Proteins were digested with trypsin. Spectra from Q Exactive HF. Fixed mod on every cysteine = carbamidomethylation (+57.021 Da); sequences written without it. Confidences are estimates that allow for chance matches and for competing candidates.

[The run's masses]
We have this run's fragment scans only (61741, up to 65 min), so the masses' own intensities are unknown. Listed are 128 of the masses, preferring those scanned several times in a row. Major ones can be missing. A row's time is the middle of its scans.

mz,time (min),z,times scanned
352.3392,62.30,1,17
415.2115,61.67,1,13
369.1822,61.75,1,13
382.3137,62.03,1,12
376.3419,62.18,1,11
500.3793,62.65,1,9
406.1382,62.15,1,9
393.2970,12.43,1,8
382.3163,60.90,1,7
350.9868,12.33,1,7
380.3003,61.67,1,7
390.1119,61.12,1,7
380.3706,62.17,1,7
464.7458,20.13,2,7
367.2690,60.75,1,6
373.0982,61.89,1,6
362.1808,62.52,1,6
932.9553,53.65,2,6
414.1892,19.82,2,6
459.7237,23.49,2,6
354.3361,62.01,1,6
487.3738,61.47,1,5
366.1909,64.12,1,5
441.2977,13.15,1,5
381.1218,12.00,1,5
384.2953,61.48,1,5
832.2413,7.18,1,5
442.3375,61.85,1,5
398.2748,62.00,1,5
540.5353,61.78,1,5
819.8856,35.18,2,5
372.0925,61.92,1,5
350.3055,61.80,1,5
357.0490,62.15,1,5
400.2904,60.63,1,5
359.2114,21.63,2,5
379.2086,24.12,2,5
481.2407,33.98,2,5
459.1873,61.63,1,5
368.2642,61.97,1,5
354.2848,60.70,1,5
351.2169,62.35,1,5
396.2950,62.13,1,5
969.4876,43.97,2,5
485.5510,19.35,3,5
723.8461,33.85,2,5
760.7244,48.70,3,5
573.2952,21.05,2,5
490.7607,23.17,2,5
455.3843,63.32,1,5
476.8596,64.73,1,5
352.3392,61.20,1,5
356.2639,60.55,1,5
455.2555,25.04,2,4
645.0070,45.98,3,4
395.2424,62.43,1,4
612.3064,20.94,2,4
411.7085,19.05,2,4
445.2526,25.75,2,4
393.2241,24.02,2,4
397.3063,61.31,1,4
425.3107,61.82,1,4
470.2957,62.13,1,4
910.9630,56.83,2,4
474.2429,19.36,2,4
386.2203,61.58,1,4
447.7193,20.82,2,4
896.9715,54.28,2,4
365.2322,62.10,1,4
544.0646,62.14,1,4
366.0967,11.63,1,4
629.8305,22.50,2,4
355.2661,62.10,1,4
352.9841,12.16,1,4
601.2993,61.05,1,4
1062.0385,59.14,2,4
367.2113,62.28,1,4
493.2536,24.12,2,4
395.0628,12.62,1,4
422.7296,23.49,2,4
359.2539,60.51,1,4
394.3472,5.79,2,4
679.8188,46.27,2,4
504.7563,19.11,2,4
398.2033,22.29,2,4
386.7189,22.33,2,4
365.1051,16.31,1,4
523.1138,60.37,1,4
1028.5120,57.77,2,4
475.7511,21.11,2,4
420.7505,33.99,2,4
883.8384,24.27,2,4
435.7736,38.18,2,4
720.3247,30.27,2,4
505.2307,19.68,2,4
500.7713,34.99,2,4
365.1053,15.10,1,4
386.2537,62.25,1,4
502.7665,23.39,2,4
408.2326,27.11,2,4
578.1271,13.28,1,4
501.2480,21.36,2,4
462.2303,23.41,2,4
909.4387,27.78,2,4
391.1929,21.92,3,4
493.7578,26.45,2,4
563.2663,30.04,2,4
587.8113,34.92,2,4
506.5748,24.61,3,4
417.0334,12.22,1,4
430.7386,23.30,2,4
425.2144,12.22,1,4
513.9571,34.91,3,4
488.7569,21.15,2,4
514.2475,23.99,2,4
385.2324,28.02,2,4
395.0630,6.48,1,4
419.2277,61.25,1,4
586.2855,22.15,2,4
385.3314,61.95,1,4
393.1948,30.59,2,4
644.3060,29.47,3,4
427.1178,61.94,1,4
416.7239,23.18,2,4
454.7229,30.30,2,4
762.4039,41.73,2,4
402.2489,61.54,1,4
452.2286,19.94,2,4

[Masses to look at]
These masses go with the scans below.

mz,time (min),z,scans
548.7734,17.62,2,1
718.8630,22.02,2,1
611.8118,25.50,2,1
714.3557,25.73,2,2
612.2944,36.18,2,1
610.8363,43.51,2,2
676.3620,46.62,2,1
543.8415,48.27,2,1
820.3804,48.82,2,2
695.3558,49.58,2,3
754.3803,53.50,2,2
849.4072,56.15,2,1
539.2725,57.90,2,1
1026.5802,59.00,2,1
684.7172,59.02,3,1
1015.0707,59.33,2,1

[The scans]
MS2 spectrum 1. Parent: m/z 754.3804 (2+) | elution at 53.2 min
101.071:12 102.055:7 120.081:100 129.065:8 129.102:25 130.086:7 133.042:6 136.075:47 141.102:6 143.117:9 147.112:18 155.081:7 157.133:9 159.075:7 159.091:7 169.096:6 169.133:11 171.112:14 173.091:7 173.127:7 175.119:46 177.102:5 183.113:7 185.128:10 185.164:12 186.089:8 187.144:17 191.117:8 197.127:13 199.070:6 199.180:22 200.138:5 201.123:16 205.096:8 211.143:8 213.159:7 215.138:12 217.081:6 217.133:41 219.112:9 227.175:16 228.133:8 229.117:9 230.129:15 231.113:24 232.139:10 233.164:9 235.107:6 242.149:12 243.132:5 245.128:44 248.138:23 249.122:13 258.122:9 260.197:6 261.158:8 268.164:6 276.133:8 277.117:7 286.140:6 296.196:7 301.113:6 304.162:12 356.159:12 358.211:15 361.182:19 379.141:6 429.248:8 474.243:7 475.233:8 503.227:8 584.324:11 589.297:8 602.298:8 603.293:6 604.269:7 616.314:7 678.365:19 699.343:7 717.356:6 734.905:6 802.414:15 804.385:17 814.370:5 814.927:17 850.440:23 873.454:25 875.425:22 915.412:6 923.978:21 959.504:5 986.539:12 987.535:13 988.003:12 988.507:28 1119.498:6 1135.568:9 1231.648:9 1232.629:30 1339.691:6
Identified fragments: immonium F (120.081); y1 (175.119); y11 (1232.629); y9 (988.507); a2 (248.138); y8 (875.425); y3 (361.182); y7 (804.385); internal-PFL (358.211); a1 (101.071); b3-NH3 (356.159); y2 (232.139); b2-H2O (258.122); y10 (1135.568); b4-NH3 (503.227); b2 (276.133); y4 (475.233); internal-PFLA (429.248); b5-NH3 (616.314); y5 (604.269); y6 (717.356); internal-NQ(+0.98)G (301.113)
Possible sequences:
- QFPFLASIQ(+0.98)NQ(+0.98)GR - 60%
- QFPFLASIQN(+0.98)Q(+0.98)GR - 35%
Localization is not certain.

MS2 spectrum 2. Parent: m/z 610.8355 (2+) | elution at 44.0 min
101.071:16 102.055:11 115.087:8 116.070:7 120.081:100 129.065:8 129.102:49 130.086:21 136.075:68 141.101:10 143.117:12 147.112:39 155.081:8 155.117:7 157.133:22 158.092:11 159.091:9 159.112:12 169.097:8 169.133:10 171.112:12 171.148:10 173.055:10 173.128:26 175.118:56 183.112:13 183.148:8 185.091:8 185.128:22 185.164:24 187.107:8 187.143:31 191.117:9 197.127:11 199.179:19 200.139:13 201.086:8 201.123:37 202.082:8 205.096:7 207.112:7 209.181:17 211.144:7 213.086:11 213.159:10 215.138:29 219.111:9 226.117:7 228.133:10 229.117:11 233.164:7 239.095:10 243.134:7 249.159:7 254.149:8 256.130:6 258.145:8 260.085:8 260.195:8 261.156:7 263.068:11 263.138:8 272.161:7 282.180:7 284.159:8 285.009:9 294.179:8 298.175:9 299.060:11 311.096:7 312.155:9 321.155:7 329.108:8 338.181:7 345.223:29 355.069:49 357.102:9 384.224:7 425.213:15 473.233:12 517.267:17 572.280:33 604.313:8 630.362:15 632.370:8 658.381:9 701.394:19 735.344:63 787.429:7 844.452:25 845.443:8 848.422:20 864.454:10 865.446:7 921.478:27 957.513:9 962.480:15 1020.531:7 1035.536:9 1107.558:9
Identified fragments: immonium Y (136.075); y1 (175.118); b2 (201.123); y3 (345.223); y9 (921.478); a2 (173.128); y7 (701.394); y5 (517.267); y6 (630.362); b2-H2O (183.112); y1-NH3 (158.092); y8 (864.454); y11 (1107.558); y10 (1020.531); b3-H2O (282.180)
Possible sequences:
- LSVGYALGN(+0.98)GLR - 98%

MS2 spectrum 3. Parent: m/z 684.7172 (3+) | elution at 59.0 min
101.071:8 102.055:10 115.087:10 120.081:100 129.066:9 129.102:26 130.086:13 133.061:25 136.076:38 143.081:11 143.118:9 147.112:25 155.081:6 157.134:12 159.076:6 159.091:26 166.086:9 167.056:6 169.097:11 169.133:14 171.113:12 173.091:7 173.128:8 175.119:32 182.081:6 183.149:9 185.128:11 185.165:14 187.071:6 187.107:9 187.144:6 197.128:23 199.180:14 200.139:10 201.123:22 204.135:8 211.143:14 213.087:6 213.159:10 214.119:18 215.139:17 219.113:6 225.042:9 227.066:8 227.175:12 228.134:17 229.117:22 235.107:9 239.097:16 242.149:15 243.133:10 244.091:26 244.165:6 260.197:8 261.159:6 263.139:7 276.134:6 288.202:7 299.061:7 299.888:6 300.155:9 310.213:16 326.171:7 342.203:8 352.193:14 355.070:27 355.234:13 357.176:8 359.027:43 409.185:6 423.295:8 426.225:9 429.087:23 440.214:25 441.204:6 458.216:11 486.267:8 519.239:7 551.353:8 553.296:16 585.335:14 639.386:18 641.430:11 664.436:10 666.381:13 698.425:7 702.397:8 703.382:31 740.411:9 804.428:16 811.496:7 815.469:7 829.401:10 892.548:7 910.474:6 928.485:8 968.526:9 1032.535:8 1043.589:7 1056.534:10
Identified fragments: y7 (703.382); y1-H2O (129.102); b2 (244.091); b4 (440.214); y1 (147.112); y8 (804.428); b5 (553.296); y7²⁺ (352.193); b6 (666.381); y1-NH3 (130.086); y10 (1032.535); immonium Q (101.071); b2-NH3 (227.066)
Possible sequences:
- DQPVILQLLDITPAM(+15.99)AAVK - 90%

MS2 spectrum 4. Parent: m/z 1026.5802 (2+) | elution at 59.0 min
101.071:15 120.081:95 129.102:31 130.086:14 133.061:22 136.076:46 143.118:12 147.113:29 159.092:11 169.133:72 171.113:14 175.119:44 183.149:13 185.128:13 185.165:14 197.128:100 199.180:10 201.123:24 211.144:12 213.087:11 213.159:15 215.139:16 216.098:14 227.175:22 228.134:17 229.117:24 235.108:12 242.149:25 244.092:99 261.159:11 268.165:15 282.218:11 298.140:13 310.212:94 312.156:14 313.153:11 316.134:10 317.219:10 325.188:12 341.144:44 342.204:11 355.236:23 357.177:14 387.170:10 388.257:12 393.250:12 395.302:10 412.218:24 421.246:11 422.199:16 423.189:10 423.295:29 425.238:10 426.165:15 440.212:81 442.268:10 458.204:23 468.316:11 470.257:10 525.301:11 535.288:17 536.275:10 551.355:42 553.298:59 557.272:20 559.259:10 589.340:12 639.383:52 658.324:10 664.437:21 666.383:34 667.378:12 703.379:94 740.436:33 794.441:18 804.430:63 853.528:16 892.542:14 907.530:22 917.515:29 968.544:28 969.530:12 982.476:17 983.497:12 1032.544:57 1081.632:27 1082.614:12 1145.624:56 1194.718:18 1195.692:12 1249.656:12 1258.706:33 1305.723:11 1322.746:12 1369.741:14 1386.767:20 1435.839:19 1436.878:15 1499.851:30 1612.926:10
Same neutral mass as scan 3, in a different charge state and at about the same time. Shared peaks include scan 3's b2, b4, b5, b6, y1, y7, y8 and y10.
Identified fragments: b2 (244.092); internal-PVI (310.212); y7 (703.379); b4 (440.212); y8 (804.430); b5 (553.298); y10 (1032.544); y11 (1145.624); y7-CH4SO (639.383); b3 (341.144); internal-PVILQ (551.355); b6 (666.383); y12 (1258.706); y1-H2O (129.102); y14 (1499.851); internal-PVIL (423.295); y9 (917.515); y1 (147.113); y10-CH4SO (968.544); y11-CH4SO (1081.632); internal-AAV (242.149); a4 (412.218); internal-ILQ (355.236); internal-PAM(+15.99)AA (458.204); b8 (907.530); internal-PVILQL (664.437); y13 (1386.767); internal-PAM(+15.99)AAV (557.272); b7 (794.441); y12-CH4SO (1194.718); y5 (535.288); b4-H2O (422.199); immonium Q (101.071); y1-NH3 (130.086); y13-NH3 (1369.741); a2 (216.098); internal-QPV (325.188); y4 (388.257); a3 (313.153); internal-LLD (342.204); internal-ILQL (468.316); a5 (525.301); y15 (1612.926); b4-NH3 (423.189); y3 (317.219); internal-PAM(+15.99)A (387.170); internal-PAM(+15.99) (316.134); b5-NH3 (536.275)
Possible sequences:
- DQPVILQLLDITPAM(+15.99)AAVK - 99%

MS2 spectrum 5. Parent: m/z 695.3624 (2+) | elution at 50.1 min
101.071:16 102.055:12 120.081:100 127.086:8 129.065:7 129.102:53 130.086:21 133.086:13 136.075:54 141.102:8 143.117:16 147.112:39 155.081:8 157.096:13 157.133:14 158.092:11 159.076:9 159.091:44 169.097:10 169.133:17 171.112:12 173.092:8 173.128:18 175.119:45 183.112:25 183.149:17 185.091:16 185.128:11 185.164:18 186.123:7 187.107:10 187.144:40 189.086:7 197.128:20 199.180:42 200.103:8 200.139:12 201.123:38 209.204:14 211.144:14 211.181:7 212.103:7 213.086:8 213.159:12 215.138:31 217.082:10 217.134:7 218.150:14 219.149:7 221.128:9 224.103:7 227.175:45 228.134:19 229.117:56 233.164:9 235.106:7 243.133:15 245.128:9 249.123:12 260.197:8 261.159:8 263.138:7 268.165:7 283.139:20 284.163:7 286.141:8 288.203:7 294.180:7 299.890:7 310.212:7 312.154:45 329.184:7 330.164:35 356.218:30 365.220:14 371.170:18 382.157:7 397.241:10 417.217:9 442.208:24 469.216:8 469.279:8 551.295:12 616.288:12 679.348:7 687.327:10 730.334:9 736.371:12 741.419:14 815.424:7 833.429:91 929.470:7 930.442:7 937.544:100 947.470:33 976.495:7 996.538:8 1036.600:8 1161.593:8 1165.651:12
Identified fragments: immonium F (120.081); y7 (833.429); b2 (229.117); y1-H2O (129.102); b3-H2O (312.154); immonium W (159.091); y1 (147.112); a2 (201.123); b3 (330.164); y8 (947.470); y1-NH3 (130.086); internal-PGQ (283.139); immonium Q (101.071); y3 (365.220); y2 (218.150); internal-PGQWF (616.288); y4 (551.295); y6 (736.371); y2-H2O (200.139); internal-PGQWFA (687.327); y7²⁺ (417.217); internal-PGQW (469.216); y10 (1161.593); y8-NH3 (930.442); y5 (679.348)
Possible sequences:
- LDTINPGQWFAK - 99%

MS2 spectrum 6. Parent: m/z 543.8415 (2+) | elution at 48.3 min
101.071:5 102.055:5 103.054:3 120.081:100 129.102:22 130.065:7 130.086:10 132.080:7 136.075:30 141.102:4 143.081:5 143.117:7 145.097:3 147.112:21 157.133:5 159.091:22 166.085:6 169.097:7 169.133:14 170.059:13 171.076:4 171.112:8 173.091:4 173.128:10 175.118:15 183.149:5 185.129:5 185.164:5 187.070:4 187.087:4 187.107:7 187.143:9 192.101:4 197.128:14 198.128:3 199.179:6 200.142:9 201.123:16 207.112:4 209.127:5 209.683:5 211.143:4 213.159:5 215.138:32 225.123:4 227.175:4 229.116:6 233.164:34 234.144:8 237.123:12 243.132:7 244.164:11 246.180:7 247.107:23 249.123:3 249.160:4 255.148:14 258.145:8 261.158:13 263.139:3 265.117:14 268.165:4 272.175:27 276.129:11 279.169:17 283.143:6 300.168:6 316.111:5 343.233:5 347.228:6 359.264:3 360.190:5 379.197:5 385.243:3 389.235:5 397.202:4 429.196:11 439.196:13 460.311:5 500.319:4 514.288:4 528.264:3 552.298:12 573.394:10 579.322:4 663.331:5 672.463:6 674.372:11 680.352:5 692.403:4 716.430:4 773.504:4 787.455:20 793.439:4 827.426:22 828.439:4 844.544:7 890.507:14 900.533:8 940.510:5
Identified fragments: a2 (215.138); y1-H2O (129.102); y1 (147.112); y5 (573.394); y1-NH3 (130.086); y2 (234.144); b2 (243.132); y8 (844.544); y3 (347.228); y6 (672.463); y4 (460.311); a1 (102.055); y7 (773.504); b2-H2O (225.123); b4-H2O (397.202); b5 (514.288)
Possible sequences:
- ELATVLLLSK - 90%

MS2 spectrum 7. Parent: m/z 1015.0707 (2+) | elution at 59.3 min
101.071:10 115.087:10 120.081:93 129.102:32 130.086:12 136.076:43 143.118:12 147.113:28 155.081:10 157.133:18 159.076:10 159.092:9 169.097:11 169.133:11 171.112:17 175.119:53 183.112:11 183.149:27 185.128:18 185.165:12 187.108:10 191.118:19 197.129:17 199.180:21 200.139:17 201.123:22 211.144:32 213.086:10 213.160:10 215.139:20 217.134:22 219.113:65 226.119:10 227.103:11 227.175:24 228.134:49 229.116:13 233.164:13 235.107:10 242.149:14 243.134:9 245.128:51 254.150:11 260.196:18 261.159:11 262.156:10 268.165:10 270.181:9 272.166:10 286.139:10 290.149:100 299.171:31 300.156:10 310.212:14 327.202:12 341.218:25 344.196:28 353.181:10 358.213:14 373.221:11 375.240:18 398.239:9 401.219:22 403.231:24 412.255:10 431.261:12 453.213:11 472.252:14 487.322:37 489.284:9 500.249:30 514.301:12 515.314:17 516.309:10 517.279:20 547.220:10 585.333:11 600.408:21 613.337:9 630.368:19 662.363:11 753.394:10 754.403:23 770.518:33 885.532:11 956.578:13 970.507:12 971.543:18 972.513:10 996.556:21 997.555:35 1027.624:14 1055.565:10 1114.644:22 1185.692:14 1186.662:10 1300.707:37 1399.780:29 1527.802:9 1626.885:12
Identified fragments: b3 (290.149); immonium F (120.081); b2 (219.113); y4 (487.322); y13 (1300.707); y7 (770.518); y1-H2O (129.102); internal-AIN (299.171); b5-NH3 (500.249); y14 (1399.780); y1 (147.113); internal-INL (341.218); b4 (403.231); y11 (1114.644); y5 (600.408); b5 (517.279); a2 (191.118); b6 (630.368); a4 (375.240); y2 (260.196); y12 (1185.692); y10 (1027.624); y9 (956.578); y10²⁺ (514.301); y16 (1626.885); y1-NH3 (130.086); internal-NLV (327.202); y8 (885.532); internal-VDA (286.139); internal-AINL (412.255); a3 (262.156); b11-H2O (1055.565); a5 (489.284); internal-GIIN (398.239); b6-NH3 (613.337)
Possible sequences:
- AFAINLVDASAADGIINLLK - 99%

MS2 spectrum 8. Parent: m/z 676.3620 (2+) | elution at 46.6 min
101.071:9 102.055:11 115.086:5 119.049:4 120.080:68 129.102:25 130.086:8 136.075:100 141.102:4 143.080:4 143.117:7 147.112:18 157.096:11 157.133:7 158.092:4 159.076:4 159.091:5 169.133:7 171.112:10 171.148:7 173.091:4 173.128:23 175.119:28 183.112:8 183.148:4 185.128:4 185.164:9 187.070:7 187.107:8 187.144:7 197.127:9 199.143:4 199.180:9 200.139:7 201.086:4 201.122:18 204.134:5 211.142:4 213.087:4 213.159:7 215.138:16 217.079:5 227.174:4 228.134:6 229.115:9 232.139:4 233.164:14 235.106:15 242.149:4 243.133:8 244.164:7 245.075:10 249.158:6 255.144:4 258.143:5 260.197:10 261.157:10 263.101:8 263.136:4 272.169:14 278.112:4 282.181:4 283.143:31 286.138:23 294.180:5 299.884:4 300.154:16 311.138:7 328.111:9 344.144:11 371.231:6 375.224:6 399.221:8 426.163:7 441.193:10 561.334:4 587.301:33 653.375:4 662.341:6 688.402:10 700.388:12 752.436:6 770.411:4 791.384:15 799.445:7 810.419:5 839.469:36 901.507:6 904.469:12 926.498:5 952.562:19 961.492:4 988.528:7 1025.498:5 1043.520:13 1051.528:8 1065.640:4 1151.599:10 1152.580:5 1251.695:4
Identified fragments: immonium Y (136.075); y1 (175.119); a2 (173.128); b2 (201.122); immonium E (102.055); y10 (1151.599); y6 (688.402); b2-H2O (183.112); y9 (988.528); y8 (901.507); y2 (232.139); y1-NH3 (158.092)
Possible sequences:
- TVYSNVTELIGR - 80%

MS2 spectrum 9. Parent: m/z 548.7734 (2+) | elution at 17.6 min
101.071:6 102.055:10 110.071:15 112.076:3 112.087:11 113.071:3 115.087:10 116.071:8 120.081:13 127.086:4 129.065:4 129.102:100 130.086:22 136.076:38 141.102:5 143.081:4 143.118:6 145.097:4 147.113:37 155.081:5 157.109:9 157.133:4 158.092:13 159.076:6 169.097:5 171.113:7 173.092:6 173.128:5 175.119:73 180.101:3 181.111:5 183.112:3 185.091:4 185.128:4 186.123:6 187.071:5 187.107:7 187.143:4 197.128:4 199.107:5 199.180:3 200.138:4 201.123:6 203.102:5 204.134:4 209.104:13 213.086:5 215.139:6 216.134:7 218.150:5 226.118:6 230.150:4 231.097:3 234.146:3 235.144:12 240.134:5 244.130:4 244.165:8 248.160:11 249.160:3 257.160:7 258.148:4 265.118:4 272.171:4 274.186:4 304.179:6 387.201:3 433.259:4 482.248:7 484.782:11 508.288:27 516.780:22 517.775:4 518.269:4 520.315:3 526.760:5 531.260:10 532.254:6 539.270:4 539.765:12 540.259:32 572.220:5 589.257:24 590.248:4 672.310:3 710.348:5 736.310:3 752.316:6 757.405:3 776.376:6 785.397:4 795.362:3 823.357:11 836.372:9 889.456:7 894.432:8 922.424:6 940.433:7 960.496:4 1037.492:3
Identified fragments: y1 (175.119); immonium Y (136.076); prec-NH3²⁺ (540.259); y4 (508.288); b5 (589.257); y1-NH3 (158.092); prec-H2O²⁺ (539.765); b7 (823.357); immonium R-NH3 (112.087); immonium E (102.055); y1-H2O (157.109); a8 (894.432); y8 (940.433); y2-NH3 (257.160); b8 (922.424); b6 (752.316); y6 (710.348); y2 (274.186); b3 (387.201); a7 (795.362)
Possible sequences:
- RTESDYAVR - 98%

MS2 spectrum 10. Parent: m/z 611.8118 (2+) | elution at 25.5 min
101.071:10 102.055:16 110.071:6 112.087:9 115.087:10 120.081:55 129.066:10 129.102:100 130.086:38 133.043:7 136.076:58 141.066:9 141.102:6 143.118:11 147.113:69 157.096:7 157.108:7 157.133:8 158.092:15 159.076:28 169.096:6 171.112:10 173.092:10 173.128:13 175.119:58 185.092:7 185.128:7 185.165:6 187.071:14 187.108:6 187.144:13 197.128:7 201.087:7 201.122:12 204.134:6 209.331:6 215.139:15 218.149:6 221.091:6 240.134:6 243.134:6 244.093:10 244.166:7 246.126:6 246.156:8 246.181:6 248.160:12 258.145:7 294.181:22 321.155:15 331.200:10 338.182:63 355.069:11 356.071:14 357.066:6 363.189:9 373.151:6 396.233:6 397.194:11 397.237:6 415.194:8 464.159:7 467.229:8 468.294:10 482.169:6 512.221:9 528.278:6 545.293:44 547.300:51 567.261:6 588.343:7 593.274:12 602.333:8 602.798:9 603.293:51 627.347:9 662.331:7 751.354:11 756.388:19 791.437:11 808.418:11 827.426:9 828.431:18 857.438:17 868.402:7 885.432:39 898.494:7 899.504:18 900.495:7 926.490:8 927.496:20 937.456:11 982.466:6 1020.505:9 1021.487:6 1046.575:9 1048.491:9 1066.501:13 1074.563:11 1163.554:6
Identified fragments: y2 (338.182); y1 (175.119); immonium Y (136.076); prec-NH3²⁺ (603.293); b7 (885.432); b6 (756.388); a7 (857.438); immonium E (102.055); y2-NH3 (321.155); y1-NH3 (158.092); y8 (1066.501); y6 (808.418); y7 (937.456); b5 (627.347); a8 (1020.505); immonium R-NH3 (112.087); prec-H2O²⁺ (602.798); b8 (1048.491); y3 (467.229); b3 (415.194); b7-NH3 (868.402); y1-H2O (157.108); b4 (528.278)
Possible sequences:
- REELVEEYR - 99%

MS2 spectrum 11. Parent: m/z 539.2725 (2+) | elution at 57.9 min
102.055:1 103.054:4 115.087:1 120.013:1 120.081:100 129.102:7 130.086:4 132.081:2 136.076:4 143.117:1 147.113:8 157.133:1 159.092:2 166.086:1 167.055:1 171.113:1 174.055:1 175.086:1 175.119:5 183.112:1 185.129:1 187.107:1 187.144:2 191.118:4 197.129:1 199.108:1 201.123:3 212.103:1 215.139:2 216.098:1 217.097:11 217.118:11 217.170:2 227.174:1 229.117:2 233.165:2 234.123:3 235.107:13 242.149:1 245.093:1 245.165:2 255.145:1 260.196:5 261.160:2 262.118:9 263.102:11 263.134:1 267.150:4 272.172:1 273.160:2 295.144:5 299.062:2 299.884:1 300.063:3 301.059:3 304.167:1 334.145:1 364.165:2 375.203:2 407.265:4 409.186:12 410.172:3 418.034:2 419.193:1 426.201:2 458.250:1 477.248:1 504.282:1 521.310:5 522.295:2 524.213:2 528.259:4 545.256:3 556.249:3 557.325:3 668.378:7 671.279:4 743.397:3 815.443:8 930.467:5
Identified fragments: immonium F (120.081); a2 (235.107); internal-FFN (409.186); b2 (263.102); internal-FN (262.118); y1 (147.113); y6 (815.443); y5 (668.378); y1-H2O (129.102); y7 (930.467); y2 (260.196); y4 (521.310); internal-FF (295.144); y1-NH3 (130.086); y3 (407.265); internal-FF-CO (267.150); b5 (671.279); b3 (410.172); internal-FN-CO (234.123); internal-N(+0.98)FFN (524.213); y4²⁺ (261.160); internal-NFL (375.203); y4-NH3 (504.282); b2-H2O (245.093)
Possible sequences:
- FN(+0.98)FFNFLK - 99%

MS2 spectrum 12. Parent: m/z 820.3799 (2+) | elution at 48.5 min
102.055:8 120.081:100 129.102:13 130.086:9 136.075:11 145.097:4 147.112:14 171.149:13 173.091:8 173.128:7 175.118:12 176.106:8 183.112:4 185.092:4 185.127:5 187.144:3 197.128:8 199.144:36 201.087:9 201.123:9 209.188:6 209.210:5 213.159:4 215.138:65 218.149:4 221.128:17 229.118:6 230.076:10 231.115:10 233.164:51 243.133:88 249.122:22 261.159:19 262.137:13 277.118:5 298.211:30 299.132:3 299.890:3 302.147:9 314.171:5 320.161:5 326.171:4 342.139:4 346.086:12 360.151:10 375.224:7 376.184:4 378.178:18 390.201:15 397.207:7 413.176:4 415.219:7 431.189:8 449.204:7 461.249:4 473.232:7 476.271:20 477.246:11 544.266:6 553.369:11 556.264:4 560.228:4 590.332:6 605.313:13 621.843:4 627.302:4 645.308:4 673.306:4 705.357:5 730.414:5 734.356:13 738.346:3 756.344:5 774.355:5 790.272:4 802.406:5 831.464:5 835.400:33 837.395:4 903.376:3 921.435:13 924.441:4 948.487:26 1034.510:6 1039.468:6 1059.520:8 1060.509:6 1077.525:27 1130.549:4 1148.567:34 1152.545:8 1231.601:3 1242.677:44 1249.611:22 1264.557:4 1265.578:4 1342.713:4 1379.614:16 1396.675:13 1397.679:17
Identified fragments: immonium F (120.081); a2 (233.164); b2 (261.159); y3 (378.178); y1 (147.112); y8 (921.435); y1-H2O (129.102); internal-DDD (346.086); y4 (477.246); y2-NH3 (201.123); y1-NH3 (130.086); y9 (1034.510); y5 (590.332); y6 (705.357); y2 (218.149); b3 (376.184); y11 (1264.557)
Possible sequences:
- FLDDDLTDDIVCAK - 99%

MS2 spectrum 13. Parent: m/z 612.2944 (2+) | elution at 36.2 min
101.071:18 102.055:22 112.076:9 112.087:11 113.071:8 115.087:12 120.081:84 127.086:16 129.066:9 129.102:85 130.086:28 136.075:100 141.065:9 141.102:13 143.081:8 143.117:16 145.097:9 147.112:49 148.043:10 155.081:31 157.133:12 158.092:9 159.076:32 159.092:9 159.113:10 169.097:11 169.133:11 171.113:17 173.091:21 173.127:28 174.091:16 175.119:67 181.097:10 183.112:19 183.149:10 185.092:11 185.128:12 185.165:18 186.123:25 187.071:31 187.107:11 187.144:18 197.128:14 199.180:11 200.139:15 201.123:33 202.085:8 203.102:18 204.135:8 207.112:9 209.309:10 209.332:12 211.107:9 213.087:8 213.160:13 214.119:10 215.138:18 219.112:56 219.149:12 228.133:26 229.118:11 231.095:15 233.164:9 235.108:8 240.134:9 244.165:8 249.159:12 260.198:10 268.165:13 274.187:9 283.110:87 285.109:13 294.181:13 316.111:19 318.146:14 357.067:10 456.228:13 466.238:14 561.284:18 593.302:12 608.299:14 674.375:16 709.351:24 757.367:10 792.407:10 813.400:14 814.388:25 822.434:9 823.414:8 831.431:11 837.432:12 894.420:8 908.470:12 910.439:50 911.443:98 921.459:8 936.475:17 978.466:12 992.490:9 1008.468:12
Identified fragments: immonium Y (136.075); y1-H2O (129.102); y1 (147.112); a2 (159.076); b2 (187.071); y1-NH3 (130.086); immonium E (102.055); b3 (316.111); y5 (561.284); y6 (674.375); y7 (837.432); y8 (908.470)
Possible sequences:
- DAEAYLGEEVK - 85%

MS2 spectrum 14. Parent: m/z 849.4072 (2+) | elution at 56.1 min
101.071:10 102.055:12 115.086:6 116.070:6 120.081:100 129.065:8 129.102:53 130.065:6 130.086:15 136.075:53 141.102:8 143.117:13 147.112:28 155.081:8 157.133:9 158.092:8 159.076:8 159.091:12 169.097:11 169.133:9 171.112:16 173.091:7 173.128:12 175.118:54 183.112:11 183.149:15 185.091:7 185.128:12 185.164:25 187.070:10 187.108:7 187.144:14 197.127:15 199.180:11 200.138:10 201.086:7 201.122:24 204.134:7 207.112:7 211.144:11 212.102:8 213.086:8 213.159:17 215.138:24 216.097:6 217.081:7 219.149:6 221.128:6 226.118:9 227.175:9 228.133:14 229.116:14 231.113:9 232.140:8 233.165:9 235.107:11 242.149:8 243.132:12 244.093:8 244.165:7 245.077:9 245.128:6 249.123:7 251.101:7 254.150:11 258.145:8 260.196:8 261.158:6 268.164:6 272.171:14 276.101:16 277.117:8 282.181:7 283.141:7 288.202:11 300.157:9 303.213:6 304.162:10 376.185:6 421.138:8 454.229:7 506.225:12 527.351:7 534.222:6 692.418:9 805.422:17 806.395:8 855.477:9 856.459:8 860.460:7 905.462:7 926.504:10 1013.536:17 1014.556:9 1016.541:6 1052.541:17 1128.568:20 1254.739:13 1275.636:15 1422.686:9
Identified fragments: immonium F (120.081); y1 (175.118); immonium Y (136.075); y10 (1128.568); y9 (1013.536); b3 (276.101); y11 (1275.636); y2 (288.202); a2 (101.071); y8 (926.504); y12 (1422.686); y6 (692.418); y7 (855.477); b3-CH4SO (212.102); b2 (129.065); y1-NH3 (158.092)
Possible sequences:
- GAM(+15.99)FFDSAYSFGIIR - 99%

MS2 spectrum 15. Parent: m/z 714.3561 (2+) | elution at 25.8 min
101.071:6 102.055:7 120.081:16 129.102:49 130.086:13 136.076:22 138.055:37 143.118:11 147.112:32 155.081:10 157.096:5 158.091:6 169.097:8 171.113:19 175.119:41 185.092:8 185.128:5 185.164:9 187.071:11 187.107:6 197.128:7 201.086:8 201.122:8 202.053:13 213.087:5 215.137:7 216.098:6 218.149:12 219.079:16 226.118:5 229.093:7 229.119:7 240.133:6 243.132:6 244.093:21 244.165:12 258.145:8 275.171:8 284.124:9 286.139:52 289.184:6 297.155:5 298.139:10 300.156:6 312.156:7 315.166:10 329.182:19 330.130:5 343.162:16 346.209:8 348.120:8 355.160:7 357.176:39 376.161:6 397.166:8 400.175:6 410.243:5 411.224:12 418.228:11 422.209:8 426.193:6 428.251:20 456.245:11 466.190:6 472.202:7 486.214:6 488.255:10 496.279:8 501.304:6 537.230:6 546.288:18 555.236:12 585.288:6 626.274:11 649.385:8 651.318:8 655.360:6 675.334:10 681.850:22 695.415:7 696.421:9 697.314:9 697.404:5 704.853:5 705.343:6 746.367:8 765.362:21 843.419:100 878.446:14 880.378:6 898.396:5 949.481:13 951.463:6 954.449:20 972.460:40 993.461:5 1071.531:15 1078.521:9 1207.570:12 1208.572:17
Identified fragments: y9 (843.419); b3 (286.139); y1-H2O (129.102); y10 (972.460); b4 (357.176); y1 (147.112); internal-GDA (244.093); y10-H2O (954.449); a5 (428.251); b2 (171.113); a4 (329.182); y6 (546.288); internal-GDAV (343.162); y11 (1071.531); y1-NH3 (130.086); y2 (218.149); internal-PAEGAE (555.236); a2 (143.118); b5 (456.245); y4 (418.228); internal-EPA (298.139); y7 (675.334); y9²⁺ (422.209); y2-NH3 (201.122); y8 (746.367); a3 (258.145); internal-PAEG (355.160); immonium E (102.055); internal-AVE (300.156); prec-H2O²⁺ (705.343); b6 (585.288); y3 (289.184)
Possible sequences:
- LGDAVEPAEGAEAAK - 99%

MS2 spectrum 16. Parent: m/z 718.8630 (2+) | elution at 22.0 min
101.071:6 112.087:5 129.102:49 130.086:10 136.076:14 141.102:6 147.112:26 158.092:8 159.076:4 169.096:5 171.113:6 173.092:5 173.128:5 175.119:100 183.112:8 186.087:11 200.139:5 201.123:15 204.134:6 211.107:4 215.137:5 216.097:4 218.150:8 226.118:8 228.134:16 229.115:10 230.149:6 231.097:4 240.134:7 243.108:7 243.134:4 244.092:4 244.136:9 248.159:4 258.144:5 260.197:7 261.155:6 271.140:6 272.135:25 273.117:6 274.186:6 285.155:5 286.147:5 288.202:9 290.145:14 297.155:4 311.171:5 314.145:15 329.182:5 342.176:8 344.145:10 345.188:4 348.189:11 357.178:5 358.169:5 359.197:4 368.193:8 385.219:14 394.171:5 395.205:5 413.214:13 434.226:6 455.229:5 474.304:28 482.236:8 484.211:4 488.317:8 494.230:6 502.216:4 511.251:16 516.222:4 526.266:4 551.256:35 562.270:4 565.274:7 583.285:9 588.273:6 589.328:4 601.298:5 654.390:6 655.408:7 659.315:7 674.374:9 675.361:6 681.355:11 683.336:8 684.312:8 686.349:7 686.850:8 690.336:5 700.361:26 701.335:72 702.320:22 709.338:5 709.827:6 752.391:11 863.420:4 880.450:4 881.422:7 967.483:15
Identified fragments: y1-H2O (129.102); y1 (147.112); b2 (228.134); y4 (511.251); y9 (967.483); immonium Y (136.076); y6 (681.355); y3 (348.189); y7 (752.391); y1-NH3 (130.086); b3 (342.176); y2 (261.155); immonium Q (101.071); a2 (200.139); y8-NH3 (863.420); b2-NH3 (211.107); y8 (880.450)
Possible sequences:
- LNNQSQAGIYSNK - 99%

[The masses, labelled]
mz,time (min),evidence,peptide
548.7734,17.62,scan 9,RTESDYAVR
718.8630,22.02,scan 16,LNNQSQAGIYSNK
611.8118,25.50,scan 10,REELVEEYR
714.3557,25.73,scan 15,LGDAVEPAEGAEAAK
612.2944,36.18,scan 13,DAEAYLGEEVK
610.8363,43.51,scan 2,LSVGYALGN(+0.98)GLR
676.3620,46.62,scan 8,TVYSNVTELIGR (uncertain)
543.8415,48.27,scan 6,ELATVLLLSK
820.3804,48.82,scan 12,FLDDDLTDDIVCAK
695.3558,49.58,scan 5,LDTINPGQWFAK
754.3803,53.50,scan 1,QFPFLASIQ(+0.98)NQ(+0.98)GR (site uncertain)
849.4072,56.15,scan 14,GAM(+15.99)FFDSAYSFGIIR
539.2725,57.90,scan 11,FN(+0.98)FFNFLK
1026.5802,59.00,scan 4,DQPVILQLLDITPAM(+15.99)AAVK
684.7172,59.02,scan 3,DQPVILQLLDITPAM(+15.99)AAVK
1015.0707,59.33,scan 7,AFAINLVDASAADGIINLLK